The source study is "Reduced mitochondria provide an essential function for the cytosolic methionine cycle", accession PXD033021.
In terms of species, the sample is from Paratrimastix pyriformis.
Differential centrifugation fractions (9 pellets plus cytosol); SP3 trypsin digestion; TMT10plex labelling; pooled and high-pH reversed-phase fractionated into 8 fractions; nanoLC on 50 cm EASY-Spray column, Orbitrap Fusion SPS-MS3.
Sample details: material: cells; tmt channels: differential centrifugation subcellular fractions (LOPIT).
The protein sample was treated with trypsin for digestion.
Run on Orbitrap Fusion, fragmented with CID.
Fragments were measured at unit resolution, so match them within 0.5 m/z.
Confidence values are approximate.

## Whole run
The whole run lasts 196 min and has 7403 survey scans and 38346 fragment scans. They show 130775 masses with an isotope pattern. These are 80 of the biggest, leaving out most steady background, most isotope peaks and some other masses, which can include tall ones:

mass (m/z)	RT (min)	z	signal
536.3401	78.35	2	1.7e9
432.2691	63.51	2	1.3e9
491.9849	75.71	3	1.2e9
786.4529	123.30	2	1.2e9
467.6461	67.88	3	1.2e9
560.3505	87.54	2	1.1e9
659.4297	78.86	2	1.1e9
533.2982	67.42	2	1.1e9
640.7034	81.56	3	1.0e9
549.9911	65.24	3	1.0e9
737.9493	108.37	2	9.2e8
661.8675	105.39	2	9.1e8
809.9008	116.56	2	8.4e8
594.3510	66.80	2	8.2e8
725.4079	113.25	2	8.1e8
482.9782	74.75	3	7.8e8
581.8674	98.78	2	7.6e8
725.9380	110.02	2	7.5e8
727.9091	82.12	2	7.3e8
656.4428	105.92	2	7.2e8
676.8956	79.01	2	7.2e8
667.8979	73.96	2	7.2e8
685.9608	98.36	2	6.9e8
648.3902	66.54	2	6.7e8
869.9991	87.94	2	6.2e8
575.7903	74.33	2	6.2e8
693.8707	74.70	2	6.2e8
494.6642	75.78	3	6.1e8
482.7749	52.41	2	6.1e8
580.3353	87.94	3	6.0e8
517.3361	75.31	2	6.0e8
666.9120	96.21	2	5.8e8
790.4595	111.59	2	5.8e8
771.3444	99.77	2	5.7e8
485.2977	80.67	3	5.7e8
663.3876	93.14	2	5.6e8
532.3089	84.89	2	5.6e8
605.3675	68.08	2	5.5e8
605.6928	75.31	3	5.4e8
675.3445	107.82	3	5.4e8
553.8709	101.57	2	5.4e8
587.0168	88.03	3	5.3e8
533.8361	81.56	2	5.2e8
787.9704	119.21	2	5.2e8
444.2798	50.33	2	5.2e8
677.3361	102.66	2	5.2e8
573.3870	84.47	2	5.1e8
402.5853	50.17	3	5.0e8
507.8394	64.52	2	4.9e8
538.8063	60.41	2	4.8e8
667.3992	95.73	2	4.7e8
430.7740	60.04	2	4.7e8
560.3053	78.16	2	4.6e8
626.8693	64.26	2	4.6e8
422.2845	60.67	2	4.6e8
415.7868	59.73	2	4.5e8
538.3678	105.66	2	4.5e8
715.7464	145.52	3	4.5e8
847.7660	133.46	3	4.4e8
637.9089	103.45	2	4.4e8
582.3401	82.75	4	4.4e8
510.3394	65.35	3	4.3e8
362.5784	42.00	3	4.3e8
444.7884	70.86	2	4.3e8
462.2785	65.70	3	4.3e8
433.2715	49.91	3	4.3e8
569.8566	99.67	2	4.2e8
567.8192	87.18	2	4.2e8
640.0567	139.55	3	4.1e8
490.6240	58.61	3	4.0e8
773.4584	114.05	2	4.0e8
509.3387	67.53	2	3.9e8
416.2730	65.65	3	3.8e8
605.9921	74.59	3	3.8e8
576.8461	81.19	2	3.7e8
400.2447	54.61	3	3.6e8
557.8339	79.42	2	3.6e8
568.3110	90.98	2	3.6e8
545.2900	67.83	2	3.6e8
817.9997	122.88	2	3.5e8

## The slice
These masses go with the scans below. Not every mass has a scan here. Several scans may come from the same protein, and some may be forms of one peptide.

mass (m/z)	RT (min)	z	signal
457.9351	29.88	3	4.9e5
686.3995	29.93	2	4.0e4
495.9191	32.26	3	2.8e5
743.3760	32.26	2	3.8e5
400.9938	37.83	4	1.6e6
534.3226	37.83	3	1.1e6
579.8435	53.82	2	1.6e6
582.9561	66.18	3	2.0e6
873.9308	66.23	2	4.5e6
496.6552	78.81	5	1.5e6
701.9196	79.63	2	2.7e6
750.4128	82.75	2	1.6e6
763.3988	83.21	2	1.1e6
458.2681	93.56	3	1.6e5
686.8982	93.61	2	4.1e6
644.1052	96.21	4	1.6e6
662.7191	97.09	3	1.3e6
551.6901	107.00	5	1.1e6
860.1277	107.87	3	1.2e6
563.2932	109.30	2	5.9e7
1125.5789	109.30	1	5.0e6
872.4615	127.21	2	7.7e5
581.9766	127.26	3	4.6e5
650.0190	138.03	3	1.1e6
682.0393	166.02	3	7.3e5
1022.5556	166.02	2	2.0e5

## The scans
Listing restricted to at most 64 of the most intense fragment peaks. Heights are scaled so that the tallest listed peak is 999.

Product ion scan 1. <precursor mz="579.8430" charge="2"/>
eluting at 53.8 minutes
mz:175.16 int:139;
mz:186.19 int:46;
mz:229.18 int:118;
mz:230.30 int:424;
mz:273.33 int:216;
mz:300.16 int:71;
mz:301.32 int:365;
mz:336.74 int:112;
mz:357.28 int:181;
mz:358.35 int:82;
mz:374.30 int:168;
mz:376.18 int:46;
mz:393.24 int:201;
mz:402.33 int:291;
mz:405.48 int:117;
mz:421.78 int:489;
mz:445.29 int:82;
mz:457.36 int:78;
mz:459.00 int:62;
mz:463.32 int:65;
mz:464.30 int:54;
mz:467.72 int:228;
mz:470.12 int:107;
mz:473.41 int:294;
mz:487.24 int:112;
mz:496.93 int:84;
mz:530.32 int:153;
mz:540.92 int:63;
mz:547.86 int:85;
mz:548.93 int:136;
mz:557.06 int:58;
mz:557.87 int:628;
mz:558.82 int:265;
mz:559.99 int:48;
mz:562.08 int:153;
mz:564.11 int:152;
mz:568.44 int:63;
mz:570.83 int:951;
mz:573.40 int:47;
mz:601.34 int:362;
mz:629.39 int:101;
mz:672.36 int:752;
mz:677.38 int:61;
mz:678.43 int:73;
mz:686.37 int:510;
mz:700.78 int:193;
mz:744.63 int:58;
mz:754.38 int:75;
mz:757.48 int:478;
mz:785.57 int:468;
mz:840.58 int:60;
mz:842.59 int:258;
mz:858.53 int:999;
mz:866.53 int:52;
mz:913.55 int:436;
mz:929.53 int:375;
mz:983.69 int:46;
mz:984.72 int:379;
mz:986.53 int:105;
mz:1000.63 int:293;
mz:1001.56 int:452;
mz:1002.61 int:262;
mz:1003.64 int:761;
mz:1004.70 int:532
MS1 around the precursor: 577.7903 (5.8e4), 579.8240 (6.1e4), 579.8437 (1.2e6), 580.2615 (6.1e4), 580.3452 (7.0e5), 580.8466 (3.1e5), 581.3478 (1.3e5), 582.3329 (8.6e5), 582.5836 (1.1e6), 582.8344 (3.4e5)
Best hit: (+229.16)-ATAGAALGAAR (0.99)
Interpreted peaks: y10 = 858.53, p-H2O 2+ = 570.83, b6 = 672.36, y8 = 686.37, y9 = 757.48, b7 = 785.57, b9 = 913.55, b10 = 984.72, b1 = 301.32, b5 = 601.34, b3 = 473.41, b2 = 402.33, b8 = 842.59, a1 = 273.33, y4-NH3 = 357.28, y4 or a2 = 374.30, b4 = 530.32, y1 = 175.16, y2-NH3 = 229.18, y5 = 487.24, y7 = 629.39, a3 = 445.29, y3-NH3 = 300.16, y10-H2O = 840.58, a5 = 573.40

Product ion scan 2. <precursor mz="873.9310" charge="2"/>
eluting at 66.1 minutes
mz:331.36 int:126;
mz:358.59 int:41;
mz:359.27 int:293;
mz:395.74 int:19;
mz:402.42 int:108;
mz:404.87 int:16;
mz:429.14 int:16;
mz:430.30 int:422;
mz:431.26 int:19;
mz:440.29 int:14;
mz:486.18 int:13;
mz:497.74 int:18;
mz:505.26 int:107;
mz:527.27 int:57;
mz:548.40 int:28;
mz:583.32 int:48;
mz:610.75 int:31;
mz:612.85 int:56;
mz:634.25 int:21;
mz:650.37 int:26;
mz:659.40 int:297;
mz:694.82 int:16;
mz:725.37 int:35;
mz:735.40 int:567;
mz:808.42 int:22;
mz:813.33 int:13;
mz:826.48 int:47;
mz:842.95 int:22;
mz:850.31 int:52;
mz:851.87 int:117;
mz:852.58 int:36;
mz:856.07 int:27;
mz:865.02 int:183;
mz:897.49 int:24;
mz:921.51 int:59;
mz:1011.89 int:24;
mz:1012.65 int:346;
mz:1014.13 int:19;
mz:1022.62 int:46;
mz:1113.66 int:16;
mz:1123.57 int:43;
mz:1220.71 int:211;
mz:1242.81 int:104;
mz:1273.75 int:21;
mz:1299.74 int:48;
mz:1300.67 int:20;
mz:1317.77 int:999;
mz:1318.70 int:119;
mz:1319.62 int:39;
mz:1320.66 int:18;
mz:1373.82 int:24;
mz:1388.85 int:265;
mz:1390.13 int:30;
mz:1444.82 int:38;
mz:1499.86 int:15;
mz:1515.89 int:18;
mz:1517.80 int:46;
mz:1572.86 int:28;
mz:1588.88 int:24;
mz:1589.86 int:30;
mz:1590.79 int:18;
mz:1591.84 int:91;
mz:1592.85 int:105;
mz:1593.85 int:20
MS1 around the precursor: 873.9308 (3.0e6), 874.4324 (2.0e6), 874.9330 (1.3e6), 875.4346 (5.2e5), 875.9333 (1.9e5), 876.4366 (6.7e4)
Best hit: (+229.16)-EAPPTTADTEMAAGR (0.99)
Interpreted peaks: y13 = 1317.77, y7 = 735.40, b2 = 430.30, b8 = 1012.65, y13 2+ = 659.40, b1 = 359.27, y14 = 1388.85, y12 = 1220.71, p-H2O 2+ = 865.02, a1 = 331.36, y13 13C = 1318.70, a2 = 402.42, y5 = 505.26, b10 = 1242.81, y9 = 921.51, b3 = 527.27, y8 = 850.31, y13-H2O = 1299.74, b6 = 826.48, y10 = 1022.62, y11 = 1123.57, b12 = 1444.82, b5 = 725.37, b14 = 1572.86, b11 = 1373.82, b7 = 897.49, b6-H2O = 808.42, y6 = 634.25, b2 13C = 431.26, b13 = 1515.89, b9 = 1113.66

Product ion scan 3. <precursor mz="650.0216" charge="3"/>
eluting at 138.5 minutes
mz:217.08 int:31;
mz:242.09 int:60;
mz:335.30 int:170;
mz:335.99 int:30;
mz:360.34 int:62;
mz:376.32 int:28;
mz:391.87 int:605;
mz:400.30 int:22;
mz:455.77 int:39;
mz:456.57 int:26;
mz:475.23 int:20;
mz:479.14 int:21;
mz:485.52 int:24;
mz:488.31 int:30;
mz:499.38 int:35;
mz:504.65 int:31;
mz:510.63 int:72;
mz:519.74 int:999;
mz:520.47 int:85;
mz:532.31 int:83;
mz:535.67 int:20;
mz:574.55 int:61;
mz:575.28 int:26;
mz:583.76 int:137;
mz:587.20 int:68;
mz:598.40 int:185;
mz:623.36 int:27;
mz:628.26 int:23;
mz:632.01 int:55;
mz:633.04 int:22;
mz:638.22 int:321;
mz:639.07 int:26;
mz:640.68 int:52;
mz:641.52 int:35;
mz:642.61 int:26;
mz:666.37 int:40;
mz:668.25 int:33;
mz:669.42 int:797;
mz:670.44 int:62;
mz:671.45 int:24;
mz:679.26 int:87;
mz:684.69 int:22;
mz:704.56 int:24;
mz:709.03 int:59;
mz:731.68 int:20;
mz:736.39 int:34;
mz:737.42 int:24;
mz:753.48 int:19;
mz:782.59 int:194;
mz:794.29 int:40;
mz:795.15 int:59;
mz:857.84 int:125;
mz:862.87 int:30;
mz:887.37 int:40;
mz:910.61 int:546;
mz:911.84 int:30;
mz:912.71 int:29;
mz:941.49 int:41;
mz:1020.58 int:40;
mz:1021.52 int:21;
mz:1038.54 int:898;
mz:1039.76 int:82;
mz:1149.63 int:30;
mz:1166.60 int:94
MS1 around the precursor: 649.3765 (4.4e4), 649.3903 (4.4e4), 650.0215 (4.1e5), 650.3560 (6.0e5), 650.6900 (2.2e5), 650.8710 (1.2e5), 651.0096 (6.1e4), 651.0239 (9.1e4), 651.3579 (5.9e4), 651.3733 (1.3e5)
Best hit: (+229.16)-VVAVAIQPFDFGDGQR (0.99)
Interpreted peaks: y9 2+ = 519.74, y9 = 1038.54, b5 = 669.42, b6 2+ = 391.87, b7 = 910.61, b6 = 782.59, b4 = 598.40, b5 2+ = 335.30, y10 2+ = 583.76, y10 = 1166.60, y6 = 679.26, y5 = 532.31, y3 = 360.34, b5 13C = 670.44, b13 2+ = 795.15, b11 2+ = 709.03, y8 = 941.49, y7 = 794.29, b3 = 499.38, a2 = 400.30, y4 = 475.23

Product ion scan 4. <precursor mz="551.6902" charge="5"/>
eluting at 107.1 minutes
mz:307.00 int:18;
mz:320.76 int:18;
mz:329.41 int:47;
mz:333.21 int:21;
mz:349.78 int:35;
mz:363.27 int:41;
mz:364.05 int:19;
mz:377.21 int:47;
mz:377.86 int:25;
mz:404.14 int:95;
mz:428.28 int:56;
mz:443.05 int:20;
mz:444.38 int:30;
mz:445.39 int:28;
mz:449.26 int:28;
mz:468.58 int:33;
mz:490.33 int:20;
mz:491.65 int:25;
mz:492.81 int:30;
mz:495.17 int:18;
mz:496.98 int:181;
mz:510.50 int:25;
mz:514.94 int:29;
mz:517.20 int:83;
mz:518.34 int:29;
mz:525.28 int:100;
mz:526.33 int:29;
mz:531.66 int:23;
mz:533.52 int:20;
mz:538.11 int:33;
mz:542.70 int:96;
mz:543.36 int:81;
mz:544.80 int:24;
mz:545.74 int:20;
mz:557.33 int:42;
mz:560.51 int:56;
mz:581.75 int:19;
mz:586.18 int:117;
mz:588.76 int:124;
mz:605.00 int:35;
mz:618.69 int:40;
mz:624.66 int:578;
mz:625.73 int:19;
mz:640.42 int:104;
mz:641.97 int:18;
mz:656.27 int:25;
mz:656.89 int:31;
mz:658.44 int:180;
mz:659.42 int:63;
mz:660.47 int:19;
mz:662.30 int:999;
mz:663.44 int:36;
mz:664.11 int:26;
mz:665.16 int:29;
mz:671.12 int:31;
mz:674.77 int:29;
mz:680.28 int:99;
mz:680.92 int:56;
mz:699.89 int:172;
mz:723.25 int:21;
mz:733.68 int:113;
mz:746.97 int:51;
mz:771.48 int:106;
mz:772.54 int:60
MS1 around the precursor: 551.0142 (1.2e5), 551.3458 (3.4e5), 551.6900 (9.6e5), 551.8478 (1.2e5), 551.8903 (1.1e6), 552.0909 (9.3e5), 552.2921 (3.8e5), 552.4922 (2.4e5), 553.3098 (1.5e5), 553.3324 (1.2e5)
Best hit: (+229.16)-VVETLLDC(+57.02)LHHPEEHQALATGR (0.99)
Interpreted peaks: y17 3+ = 662.30, y16 3+ = 624.66, b4 = 658.44, y18 3+ = 699.89, y15 3+ = 586.18, y19 3+ or y13-NH3 2+ = 733.68, b5 = 771.48, b4-H2O = 640.42, y4 = 404.14, y5 = 517.20, b4 13C = 659.42, b5 13C = 772.54, b2 = 428.28, b3 = 557.33, y5 13C = 518.34, y3 = 333.21

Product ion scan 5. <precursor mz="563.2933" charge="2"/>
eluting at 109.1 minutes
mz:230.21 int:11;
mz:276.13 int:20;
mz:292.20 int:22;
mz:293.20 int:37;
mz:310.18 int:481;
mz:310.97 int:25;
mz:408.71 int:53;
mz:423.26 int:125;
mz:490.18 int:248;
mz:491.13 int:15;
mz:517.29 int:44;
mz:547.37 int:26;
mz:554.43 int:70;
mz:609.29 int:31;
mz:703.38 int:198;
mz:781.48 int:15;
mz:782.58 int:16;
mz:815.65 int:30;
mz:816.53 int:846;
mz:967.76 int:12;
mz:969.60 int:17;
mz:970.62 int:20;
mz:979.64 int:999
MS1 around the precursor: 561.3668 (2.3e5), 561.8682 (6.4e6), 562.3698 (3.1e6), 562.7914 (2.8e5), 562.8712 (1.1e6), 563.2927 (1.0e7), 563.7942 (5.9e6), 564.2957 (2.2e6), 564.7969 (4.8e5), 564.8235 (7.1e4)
Best hit: (+229.16)-ESAWLYQ (0.99)
Interpreted peaks: b6 = 979.64, b5 = 816.53, y2 = 310.18, b4 = 703.38, y3 = 423.26, p-H2O 2+ = 554.43, b3 = 517.29, y2-NH3 = 293.20, y4 = 609.29, y2-H2O = 292.20

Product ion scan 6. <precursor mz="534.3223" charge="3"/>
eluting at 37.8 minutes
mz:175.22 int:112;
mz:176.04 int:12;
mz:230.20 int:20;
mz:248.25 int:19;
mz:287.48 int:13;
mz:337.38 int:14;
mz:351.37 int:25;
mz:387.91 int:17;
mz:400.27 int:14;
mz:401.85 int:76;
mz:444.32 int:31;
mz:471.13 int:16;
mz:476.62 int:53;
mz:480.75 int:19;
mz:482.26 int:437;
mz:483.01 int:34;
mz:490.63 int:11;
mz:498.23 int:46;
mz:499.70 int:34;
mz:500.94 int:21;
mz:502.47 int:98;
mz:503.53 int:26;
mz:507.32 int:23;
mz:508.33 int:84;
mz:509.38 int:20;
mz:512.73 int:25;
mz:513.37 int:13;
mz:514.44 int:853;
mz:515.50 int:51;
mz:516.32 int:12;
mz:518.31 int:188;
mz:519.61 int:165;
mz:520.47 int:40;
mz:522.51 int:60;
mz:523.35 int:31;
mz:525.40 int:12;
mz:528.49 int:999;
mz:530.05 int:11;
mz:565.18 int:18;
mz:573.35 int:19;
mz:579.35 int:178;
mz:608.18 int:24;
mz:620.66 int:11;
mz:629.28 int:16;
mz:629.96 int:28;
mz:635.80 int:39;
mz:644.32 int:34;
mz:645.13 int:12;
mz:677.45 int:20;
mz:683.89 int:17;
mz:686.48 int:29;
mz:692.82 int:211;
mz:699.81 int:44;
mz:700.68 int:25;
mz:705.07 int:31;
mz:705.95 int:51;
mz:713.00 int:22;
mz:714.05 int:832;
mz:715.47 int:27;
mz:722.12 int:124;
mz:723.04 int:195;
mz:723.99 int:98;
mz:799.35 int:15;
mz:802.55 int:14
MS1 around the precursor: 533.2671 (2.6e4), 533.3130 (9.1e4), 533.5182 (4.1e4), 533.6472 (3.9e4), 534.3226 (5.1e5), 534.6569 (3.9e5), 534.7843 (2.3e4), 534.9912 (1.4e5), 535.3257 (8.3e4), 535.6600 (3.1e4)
Best hit: (+229.16)-NK(+229.16)TPEEIRR (0.99)
Interpreted peaks: p-H2O 3+ = 528.49, b5 2+ = 514.44, b8 2+ = 714.05, b6 2+ = 579.35, y1 = 175.22, y3 = 444.32

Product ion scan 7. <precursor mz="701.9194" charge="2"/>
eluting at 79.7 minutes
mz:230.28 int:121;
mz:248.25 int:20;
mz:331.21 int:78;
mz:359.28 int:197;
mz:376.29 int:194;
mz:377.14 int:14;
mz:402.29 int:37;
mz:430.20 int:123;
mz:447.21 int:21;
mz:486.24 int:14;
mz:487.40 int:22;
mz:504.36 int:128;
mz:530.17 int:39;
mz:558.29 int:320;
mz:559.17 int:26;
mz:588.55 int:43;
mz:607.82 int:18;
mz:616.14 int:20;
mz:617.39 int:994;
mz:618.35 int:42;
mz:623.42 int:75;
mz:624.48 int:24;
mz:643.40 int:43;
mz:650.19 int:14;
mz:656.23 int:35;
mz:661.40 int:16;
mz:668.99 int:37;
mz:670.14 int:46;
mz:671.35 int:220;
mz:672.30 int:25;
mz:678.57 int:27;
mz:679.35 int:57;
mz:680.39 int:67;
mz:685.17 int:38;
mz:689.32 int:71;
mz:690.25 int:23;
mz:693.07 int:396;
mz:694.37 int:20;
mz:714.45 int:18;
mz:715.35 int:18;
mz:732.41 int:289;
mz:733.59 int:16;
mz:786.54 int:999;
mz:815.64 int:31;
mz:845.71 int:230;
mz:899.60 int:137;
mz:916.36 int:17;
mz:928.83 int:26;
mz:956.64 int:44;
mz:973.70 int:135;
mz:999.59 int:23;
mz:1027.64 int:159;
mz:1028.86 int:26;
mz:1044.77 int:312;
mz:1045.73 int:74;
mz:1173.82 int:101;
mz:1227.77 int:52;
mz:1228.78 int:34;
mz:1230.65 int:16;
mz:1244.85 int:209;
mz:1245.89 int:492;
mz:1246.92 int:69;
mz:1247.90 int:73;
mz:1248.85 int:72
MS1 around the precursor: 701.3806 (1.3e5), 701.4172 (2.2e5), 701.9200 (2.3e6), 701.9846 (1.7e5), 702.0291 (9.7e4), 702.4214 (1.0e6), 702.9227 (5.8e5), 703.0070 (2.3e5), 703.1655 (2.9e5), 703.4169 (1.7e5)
Best hit: (+229.16)-EAQIDLQK(+229.16) (0.99)
Interpreted peaks: b5 = 786.54, y3 = 617.39, p-H2O 2+ = 693.07, b3 = 558.29, y7 = 1044.77, y4 = 732.41, y5 = 845.71, b4 = 671.35, b1 = 359.28, y1 = 376.29, b7 = 1027.64, b6 = 899.60, y6 = 973.70, y2 = 504.36, b2 = 430.20, a1 = 331.21, y7 13C = 1045.73, y6-NH3 = 956.64, a4 = 643.40, y3 13C = 618.35, a2 = 402.29, b3 13C = 559.17, b4 13C = 672.30, a7 = 999.59, y4-H2O = 714.45, y4 13C = 733.59, y1 13C = 377.14

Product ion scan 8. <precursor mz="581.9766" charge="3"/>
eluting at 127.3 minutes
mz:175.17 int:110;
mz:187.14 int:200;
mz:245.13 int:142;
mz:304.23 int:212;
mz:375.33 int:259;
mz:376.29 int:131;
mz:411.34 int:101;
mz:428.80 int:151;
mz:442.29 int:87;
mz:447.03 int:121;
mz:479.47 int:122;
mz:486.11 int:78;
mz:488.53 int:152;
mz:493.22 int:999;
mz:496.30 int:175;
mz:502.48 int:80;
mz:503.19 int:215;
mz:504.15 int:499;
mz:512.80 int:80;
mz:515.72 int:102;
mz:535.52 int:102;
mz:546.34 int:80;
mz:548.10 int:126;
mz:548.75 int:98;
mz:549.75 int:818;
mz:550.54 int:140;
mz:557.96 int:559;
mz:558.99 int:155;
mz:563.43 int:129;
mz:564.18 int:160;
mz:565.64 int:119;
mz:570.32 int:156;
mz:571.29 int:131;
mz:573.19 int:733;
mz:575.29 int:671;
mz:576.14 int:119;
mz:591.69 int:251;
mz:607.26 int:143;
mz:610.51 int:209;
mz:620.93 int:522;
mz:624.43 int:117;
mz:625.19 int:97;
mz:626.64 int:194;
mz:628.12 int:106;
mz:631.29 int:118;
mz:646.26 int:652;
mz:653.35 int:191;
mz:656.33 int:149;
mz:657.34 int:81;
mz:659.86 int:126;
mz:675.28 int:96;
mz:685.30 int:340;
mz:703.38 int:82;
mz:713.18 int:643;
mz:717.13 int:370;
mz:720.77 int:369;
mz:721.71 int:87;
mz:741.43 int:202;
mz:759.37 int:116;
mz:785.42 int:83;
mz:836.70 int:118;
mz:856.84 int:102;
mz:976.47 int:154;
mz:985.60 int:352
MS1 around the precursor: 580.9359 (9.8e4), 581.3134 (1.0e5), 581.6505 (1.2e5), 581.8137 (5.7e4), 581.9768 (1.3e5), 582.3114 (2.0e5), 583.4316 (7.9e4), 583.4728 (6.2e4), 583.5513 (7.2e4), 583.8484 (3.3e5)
Best hit: (+229.16)-VLPAMDELAAEAER (0.99)
Interpreted peaks: b7 2+ = 493.22, b8 2+ = 549.75, y5 = 575.29, y6 = 646.26, b10 2+ = 620.93, y4 = 504.15, b12 2+ = 720.77, b7 = 985.60, b11 2+ = 685.30, y3 = 375.33, y2 = 304.23, b4 = 610.51, b5 = 741.43, y5 13C = 576.14, y7 = 759.37, y1 = 175.17, b2 = 442.29, b13 2+ = 785.42, y9 2+ = 502.48, y4-H2O = 486.11

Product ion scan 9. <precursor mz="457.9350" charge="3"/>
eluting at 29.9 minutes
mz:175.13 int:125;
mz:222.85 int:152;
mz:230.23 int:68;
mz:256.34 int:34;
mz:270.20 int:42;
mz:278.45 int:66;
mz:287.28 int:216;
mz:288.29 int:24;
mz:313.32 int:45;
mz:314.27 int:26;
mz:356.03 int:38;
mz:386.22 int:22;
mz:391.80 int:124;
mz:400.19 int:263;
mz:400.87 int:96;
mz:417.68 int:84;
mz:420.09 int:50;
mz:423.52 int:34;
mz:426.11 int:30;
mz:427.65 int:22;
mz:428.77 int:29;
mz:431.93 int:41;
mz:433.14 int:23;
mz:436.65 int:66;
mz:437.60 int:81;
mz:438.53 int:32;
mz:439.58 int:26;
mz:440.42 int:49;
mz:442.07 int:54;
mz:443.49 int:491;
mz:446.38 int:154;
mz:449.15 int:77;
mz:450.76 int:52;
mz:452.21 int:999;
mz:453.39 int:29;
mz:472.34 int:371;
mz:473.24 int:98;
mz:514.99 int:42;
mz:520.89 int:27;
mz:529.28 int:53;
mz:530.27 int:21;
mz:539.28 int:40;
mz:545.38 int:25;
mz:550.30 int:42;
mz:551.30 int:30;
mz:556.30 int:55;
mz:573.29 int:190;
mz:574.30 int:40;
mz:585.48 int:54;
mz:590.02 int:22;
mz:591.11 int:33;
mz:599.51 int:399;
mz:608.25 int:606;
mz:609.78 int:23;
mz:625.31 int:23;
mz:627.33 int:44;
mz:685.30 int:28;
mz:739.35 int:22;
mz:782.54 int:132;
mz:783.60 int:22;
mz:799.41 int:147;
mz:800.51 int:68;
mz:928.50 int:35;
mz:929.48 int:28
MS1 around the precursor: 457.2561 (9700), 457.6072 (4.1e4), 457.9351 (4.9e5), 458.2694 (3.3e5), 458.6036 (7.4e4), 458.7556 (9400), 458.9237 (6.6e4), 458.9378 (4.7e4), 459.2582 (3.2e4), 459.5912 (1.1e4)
Best hit: NK(+229.16)TPEEIRR (0.95)
Interpreted peaks: p-H2O 3+ = 452.21, b8 2+ = 599.51, b2 = 472.34, y6 2+ or b5 2+ = 400.19, y4 2+ or b3 2+ = 287.28, y4 or b3 = 573.29, y3 2+ = 222.85, y6 or b5 = 799.41, y1 = 175.13, b2 13C = 473.24, y7 2+ = 450.76, b6 = 928.50, a3 = 545.38

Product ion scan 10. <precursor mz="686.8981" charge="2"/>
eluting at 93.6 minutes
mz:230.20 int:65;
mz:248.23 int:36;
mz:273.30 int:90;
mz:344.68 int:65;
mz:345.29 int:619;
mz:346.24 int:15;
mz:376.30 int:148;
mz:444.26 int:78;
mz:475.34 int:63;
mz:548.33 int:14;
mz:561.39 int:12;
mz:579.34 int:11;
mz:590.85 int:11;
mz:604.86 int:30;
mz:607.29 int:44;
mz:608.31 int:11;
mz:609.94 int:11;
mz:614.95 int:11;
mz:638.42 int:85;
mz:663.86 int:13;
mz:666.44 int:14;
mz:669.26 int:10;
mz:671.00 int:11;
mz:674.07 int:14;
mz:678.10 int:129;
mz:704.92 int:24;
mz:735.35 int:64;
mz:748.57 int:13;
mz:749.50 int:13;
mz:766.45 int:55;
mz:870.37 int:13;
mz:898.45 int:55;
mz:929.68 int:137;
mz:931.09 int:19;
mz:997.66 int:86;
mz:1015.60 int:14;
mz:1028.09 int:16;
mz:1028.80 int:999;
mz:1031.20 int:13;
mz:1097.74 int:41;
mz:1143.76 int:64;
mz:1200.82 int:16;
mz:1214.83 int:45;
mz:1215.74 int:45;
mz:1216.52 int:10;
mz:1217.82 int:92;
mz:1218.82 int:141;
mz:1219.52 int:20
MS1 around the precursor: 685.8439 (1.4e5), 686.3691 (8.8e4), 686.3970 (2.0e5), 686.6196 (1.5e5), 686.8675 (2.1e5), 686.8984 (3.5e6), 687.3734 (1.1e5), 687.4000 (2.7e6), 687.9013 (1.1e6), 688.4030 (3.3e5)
Best hit: (+229.16)-N(+0.98)VYQYVK(+229.16) (0.99)
Interpreted peaks: y6 = 1028.80, b1 = 345.29, y1 = 376.30, y5 = 929.68, p-H2O 2+ = 678.10, b6 = 997.66, y3 = 638.42, b2 = 444.26, b4 = 735.35, y2 = 475.34, y4 = 766.45, b5 = 898.45, b3 = 607.29, b3 13C = 608.31

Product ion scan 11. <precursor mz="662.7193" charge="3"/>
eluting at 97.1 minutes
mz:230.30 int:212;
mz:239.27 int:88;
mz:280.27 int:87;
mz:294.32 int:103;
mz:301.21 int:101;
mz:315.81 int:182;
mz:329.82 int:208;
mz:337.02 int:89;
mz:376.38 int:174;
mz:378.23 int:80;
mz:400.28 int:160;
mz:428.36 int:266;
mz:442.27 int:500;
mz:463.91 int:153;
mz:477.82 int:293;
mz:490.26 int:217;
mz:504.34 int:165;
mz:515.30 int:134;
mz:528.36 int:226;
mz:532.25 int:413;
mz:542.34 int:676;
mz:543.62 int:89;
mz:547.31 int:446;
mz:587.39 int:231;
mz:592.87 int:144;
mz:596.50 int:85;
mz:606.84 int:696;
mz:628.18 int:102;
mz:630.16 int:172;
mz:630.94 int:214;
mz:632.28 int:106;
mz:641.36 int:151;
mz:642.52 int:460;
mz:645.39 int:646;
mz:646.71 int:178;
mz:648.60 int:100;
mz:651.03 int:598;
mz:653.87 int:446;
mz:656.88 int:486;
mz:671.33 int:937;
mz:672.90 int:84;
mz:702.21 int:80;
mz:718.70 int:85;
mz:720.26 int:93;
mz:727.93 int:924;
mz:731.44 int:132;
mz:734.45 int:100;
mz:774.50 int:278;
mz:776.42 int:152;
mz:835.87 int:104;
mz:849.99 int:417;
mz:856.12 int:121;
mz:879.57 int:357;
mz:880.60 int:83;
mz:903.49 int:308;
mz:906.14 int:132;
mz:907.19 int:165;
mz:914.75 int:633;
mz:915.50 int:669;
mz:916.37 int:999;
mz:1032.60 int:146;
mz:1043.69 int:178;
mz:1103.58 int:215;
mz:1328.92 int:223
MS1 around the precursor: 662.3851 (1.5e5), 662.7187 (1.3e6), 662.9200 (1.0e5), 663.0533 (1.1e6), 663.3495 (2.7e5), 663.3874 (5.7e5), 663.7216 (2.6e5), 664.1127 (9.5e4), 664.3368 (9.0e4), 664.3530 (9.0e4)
Best hit: (+229.16)-K(+229.16)APQAEEELPFLR (0.99)
Interpreted peaks: b8 2+ = 671.33, b9 2+ = 727.93, b7 2+ = 606.84, b6 2+ = 542.34, y5 = 645.39, b4 2+ = 442.27, p-H2O 3+ = 656.88, b11 2+ = 849.99, y4 = 532.25, y7 = 903.49, b5 2+ = 477.82, y6 = 774.50, b1 = 587.39, y9 = 1103.58, b2 2+ = 329.82, b10 2+ = 776.42, b2-NH3 = 641.36, y8 = 1032.60, y4-NH3 = 515.30, b1 2+ = 294.32, b3 2+ = 378.23

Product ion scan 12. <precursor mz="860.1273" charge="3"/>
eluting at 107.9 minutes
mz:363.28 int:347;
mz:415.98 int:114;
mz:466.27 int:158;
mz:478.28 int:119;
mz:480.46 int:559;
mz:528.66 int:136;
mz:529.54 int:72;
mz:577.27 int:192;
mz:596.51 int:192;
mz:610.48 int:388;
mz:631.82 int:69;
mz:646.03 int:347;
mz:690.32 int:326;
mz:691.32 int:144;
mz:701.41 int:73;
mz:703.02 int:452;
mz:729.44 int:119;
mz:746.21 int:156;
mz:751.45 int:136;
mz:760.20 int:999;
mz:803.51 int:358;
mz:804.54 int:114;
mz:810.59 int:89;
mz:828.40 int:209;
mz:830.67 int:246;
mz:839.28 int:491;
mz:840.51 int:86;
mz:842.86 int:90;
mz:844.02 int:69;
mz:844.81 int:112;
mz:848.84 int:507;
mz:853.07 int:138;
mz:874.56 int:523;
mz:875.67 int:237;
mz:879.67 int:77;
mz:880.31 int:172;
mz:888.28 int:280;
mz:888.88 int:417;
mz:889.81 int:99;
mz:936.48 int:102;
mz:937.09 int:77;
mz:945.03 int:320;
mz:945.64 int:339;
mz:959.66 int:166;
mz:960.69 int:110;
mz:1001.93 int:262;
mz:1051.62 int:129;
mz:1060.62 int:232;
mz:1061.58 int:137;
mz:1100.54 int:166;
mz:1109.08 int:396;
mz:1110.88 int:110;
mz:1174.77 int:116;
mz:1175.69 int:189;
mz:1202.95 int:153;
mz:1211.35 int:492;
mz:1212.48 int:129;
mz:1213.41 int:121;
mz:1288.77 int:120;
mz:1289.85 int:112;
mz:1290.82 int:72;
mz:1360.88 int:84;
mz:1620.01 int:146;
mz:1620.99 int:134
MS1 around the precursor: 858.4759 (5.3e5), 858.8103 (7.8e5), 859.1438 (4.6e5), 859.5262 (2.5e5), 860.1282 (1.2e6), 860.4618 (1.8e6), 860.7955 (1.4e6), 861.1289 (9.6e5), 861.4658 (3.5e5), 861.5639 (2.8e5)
Best hit: (+229.16)-EK(+229.16)NEPYANNWAILVDTSR (0.99)
Interpreted peaks: b9 2+ = 760.20, b4 2+ = 480.46, y8 = 874.56, b8 2+ = 703.02, b11 2+ = 888.88, b15 2+ = 1109.08, b6 2+ = 610.48, y7 = 803.51, b7 2+ = 646.03, y3 = 363.28, y6 = 690.32, b12 2+ = 945.03, b13 2+ = 1001.93, b3 = 830.67, y8 13C = 875.67, y9 = 1060.62, y5 = 577.27, b4 = 959.66, b17 2+ = 1202.95, y6 13C = 691.32, b10 2+ = 853.07, y9 13C = 1061.58, y11 = 1288.77, y4 = 478.28, y10 = 1174.77, y7 13C = 804.54, b3 2+ = 415.98, y11 13C = 1289.85, b4 13C = 960.69, y17 2+ = 1110.88, y14 2+ = 810.59, b11-H2O 2+ = 879.67

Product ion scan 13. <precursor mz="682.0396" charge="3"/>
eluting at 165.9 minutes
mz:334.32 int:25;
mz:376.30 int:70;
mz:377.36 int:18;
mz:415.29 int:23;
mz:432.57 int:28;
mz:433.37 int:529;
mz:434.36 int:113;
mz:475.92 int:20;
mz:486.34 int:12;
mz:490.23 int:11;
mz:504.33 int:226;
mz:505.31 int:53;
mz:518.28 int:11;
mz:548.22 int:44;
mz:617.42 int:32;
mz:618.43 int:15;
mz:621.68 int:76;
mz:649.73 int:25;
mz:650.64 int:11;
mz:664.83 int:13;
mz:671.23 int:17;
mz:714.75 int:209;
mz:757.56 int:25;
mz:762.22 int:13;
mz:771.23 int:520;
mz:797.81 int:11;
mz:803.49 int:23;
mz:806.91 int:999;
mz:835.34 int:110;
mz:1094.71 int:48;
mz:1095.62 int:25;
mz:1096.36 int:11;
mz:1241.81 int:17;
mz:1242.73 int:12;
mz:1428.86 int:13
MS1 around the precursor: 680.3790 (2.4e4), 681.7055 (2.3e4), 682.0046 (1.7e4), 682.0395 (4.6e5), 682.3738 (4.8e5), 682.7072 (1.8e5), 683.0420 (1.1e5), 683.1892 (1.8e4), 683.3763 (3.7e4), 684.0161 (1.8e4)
Best hit: (+229.16)-FLMMENVFGEIAGK(+229.16) (0.99)
Interpreted peaks: y2 = 433.37, b11 2+ = 771.23, y3 = 504.33, b10 2+ = 714.75, y2 13C = 434.36, b13 2+ = 835.34, y1 = 376.30, y3 13C = 505.31, b7 = 1094.71, b7 2+ = 548.22, y4 = 617.42, b7 13C = 1095.62, b9 2+ = 649.73, y2-H2O = 415.29, y6 = 803.49, y7 2+ = 475.92, y4 13C = 618.43

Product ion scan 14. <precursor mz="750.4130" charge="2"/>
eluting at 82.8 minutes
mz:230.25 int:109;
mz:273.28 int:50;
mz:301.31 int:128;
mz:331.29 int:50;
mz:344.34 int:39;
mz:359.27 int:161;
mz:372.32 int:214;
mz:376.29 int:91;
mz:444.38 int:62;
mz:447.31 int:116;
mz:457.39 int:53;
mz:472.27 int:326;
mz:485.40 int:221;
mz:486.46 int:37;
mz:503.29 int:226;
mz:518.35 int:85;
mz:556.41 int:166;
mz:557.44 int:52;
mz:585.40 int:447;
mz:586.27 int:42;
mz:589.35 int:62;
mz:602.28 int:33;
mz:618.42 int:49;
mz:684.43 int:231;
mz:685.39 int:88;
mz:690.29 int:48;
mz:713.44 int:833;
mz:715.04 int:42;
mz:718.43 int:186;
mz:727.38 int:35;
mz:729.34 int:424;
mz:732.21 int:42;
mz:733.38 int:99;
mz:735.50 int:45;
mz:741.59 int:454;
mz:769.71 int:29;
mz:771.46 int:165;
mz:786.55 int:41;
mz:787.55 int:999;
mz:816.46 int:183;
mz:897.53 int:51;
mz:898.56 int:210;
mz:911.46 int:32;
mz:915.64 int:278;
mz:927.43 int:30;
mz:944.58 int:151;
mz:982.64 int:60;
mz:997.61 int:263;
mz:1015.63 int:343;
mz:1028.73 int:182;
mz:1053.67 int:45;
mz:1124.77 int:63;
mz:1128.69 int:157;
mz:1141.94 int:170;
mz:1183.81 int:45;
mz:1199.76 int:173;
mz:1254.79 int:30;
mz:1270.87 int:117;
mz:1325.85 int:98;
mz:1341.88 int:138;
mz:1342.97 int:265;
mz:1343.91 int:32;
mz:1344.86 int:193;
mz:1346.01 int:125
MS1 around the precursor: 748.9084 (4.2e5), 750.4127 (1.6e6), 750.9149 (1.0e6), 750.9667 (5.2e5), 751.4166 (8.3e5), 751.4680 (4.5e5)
Best hit: (+229.16)-AALAQSPEWAAR (0.99)
Interpreted peaks: p-H2O 2+ = 741.59, y6 = 729.34, y9 = 1015.63, b8 = 997.61, b5 = 684.43, y4 = 503.29, b3 = 485.40, b2 = 372.32, y7 = 816.46, y11 = 1199.76, b4 = 556.41, b6 = 771.46, y10 = 1128.69, y8 = 944.58, b1 = 301.31, b11 = 1325.85, b5 13C = 685.39, a3 = 457.39, b4 13C = 557.44, a1 = 273.28, b9 = 1183.81, a2 = 344.34, b3 13C = 486.46, b10 = 1254.79, y8-NH3 = 927.43

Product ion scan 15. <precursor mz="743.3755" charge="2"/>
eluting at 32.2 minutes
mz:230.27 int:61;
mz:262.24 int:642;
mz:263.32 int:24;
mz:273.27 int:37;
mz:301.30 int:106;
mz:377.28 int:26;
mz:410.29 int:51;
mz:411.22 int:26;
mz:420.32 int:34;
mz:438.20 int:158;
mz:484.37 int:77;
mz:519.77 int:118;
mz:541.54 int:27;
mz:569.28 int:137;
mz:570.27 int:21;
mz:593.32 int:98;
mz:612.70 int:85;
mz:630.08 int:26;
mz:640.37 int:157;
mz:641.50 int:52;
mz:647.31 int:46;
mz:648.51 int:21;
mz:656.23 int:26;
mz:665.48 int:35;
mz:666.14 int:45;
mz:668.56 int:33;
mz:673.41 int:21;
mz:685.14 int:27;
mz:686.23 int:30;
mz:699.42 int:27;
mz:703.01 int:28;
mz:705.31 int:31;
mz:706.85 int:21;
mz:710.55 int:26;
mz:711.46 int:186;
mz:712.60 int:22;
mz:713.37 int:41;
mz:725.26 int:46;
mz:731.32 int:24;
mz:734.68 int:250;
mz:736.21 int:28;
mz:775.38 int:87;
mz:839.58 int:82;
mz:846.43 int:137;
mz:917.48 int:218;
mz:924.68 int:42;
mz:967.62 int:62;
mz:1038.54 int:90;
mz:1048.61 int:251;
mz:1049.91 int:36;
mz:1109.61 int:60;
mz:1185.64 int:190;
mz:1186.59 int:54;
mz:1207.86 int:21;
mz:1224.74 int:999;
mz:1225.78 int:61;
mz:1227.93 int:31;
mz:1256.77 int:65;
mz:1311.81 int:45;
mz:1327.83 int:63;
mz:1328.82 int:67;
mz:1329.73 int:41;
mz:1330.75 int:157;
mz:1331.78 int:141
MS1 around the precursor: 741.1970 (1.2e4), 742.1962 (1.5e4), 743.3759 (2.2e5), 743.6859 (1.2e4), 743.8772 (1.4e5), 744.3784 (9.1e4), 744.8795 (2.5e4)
Best hit: (+229.16)-AHMAAQQAADSR (0.99)
Interpreted peaks: b10 = 1224.74, y2 = 262.24, y10 = 1048.61, p-H2O 2+ = 734.68, y9 = 917.48, y11 = 1185.64, b5 = 711.46, b2 = 438.20, b4 = 640.37, y8 = 846.43, b3 = 569.28, b1 = 301.30, y11 2+ = 593.32, b8 = 1038.54, y7 = 775.38, b6 = 839.58, b7 = 967.62, b10 13C = 1225.78, b9 = 1109.61, y11 13C = 1186.59, b4 13C = 641.50, a2 = 410.29, y6 = 647.31, b11 = 1311.81, a1 = 273.27, b2-H2O = 420.32, a3 = 541.54, y3 = 377.28, b5 13C = 712.60, b3 13C = 570.27

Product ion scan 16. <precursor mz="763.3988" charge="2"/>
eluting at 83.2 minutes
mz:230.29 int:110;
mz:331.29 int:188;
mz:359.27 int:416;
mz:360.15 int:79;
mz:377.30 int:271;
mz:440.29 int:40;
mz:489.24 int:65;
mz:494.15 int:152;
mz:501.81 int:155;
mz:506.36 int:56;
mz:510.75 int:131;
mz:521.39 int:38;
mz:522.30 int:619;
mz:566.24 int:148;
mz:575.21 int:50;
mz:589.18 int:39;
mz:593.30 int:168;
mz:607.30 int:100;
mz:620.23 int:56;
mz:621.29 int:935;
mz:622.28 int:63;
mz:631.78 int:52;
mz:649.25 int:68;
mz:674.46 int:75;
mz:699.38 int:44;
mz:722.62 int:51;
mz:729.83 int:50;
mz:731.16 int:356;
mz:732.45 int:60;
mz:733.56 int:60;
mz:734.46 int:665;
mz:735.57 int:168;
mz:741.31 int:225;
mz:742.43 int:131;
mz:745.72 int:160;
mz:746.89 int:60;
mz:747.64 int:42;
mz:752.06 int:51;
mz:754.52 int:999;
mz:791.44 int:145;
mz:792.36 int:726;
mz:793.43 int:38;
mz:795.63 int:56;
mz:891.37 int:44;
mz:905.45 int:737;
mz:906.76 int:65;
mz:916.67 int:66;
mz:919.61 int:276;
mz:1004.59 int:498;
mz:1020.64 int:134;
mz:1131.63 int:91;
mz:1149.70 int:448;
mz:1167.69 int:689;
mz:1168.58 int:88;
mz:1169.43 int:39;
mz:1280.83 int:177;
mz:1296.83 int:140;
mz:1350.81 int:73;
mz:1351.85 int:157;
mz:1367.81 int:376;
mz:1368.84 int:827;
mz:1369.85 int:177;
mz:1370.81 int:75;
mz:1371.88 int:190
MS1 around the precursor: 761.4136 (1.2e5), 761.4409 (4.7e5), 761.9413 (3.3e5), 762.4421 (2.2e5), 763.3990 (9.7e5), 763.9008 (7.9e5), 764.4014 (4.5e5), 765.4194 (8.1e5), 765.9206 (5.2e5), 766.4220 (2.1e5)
Best hit: (+229.16)-EYVLGQTEMAR (0.99)
Interpreted peaks: p-H2O 2+ = 754.52, b3 = 621.29, y8 = 905.45, y7 = 792.36, y10 = 1167.69, b4 = 734.46, b2 = 522.30, y9 = 1004.59, b8 = 1149.70, b1 = 359.27, b6 = 919.61, y3 = 377.30, a1 = 331.29, b9 = 1280.83, a3 = 593.30, b10 = 1351.85, a2 or y9-H2O 2+ = 494.15, b5 = 791.44, b7 = 1020.64, y5 = 607.30, b8-H2O = 1131.63, y10 13C = 1168.58, y4-NH3 = 489.24, b3 13C = 622.28, y4 = 506.36, y7 13C = 793.43

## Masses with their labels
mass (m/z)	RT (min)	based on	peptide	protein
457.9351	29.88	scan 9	NK(+229.16)TPEEIRR	WSKP1 protein (A0ABQ8UGE2)
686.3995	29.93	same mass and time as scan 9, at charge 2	NK(+229.16)TPEEIRR	WSKP1 protein (A0ABQ8UGE2)
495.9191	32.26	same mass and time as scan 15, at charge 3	(+229.16)-AHMAAQQAADSR	Cell envelope integrity protein TolA (A0ABQ8US02)
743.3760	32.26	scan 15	(+229.16)-AHMAAQQAADSR	Cell envelope integrity protein TolA (A0ABQ8US02)
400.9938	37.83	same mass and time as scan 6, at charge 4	(+229.16)-NK(+229.16)TPEEIRR	WSKP1 protein (A0ABQ8UGE2)
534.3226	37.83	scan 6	(+229.16)-NK(+229.16)TPEEIRR	WSKP1 protein (A0ABQ8UGE2)
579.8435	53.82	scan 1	(+229.16)-ATAGAALGAAR	Cell envelope integrity protein TolA (A0ABQ8US02)
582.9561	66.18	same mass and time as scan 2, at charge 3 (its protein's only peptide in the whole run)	(+229.16)-EAPPTTADTEMAAGR	Bud site selection protein 20 (A0ABQ8UG92) (rests on one peptide)
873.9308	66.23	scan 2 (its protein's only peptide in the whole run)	(+229.16)-EAPPTTADTEMAAGR	Bud site selection protein 20 (A0ABQ8UG92) (rests on one peptide)
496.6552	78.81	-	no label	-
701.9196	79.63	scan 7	(+229.16)-EAQIDLQK(+229.16)	Trichohyalin-plectin-homology domain-containing protein (A0ABQ8USV3)
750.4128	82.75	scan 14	(+229.16)-AALAQSPEWAAR	Cell envelope integrity protein TolA (A0ABQ8US02)
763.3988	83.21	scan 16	(+229.16)-EYVLGQTEMAR	Trichohyalin-plectin-homology domain-containing protein (A0ABQ8USV3)
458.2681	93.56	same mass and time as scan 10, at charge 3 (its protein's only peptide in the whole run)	(+229.16)-N(+0.98)VYQYVK(+229.16)	Ribosomal protein L34e (A0ABQ8USI9) (rests on one peptide)
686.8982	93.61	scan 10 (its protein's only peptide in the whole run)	(+229.16)-N(+0.98)VYQYVK(+229.16)	Ribosomal protein L34e (A0ABQ8USI9) (rests on one peptide)
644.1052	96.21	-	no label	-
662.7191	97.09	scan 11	(+229.16)-K(+229.16)APQAEEELPFLR	PH domain-containing protein (A0ABQ8UKJ0)
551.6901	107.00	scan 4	(+229.16)-VVETLLDC(+57.02)LHHPEEHQALATGR	Nucleolar protein 9 (A0ABQ8URE1)
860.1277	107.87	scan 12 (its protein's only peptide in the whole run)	(+229.16)-EK(+229.16)NEPYANNWAILVDTSR	GPI-anchor transamidase (A0ABQ8UTW1) (rests on one peptide)
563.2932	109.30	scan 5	(+229.16)-ESAWLYQ	WSKP1 protein (A0ABQ8UGE2)
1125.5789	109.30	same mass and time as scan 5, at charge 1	(+229.16)-ESAWLYQ	WSKP1 protein (A0ABQ8UGE2)
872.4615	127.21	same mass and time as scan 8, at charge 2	(+229.16)-VLPAMDELAAEAER	PH domain-containing protein (A0ABQ8UKJ0)
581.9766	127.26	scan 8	(+229.16)-VLPAMDELAAEAER	PH domain-containing protein (A0ABQ8UKJ0)
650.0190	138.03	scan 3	(+229.16)-VVAVAIQPFDFGDGQR	PH domain-containing protein (A0ABQ8UKJ0)
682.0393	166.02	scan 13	(+229.16)-FLMMENVFGEIAGK(+229.16)	Nucleolar protein 9 (A0ABQ8URE1)
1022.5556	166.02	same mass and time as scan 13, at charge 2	(+229.16)-FLMMENVFGEIAGK(+229.16)	Nucleolar protein 9 (A0ABQ8URE1)

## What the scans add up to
- Scans 1, 14 and 15: 3 peptides of Cell envelope integrity protein TolA (PAPYR_3862, A0ABQ8US02). These scans cover residues 574-585, 603-614 and 843-853 of its 2457 residues.
- Scans 3, 8 and 11: 3 peptides of PH domain-containing protein (PAPYR_4123, A0ABQ8UKJ0). These scans cover residues 13-25, 601-616 and 1103-1116 of its 2060 residues.
- Scans 4 and 13: 2 peptides of Nucleolar protein 9 (PAPYR_1844, A0ABQ8URE1). These scans cover residues 33-46 and 196-217 of its 841 residues.
- Scans 5, 6 and 9: 2 peptides of WSKP1 protein (PAPYR_6007, A0ABQ8UGE2). These scans cover residues 134-142 and 161-167 of its 167 residues.
- Scans 7 and 16: 2 peptides of Trichohyalin-plectin-homology domain-containing protein (PAPYR_1412, A0ABQ8USV3). These scans cover residues 128-135 and 524-534 of its 552 residues.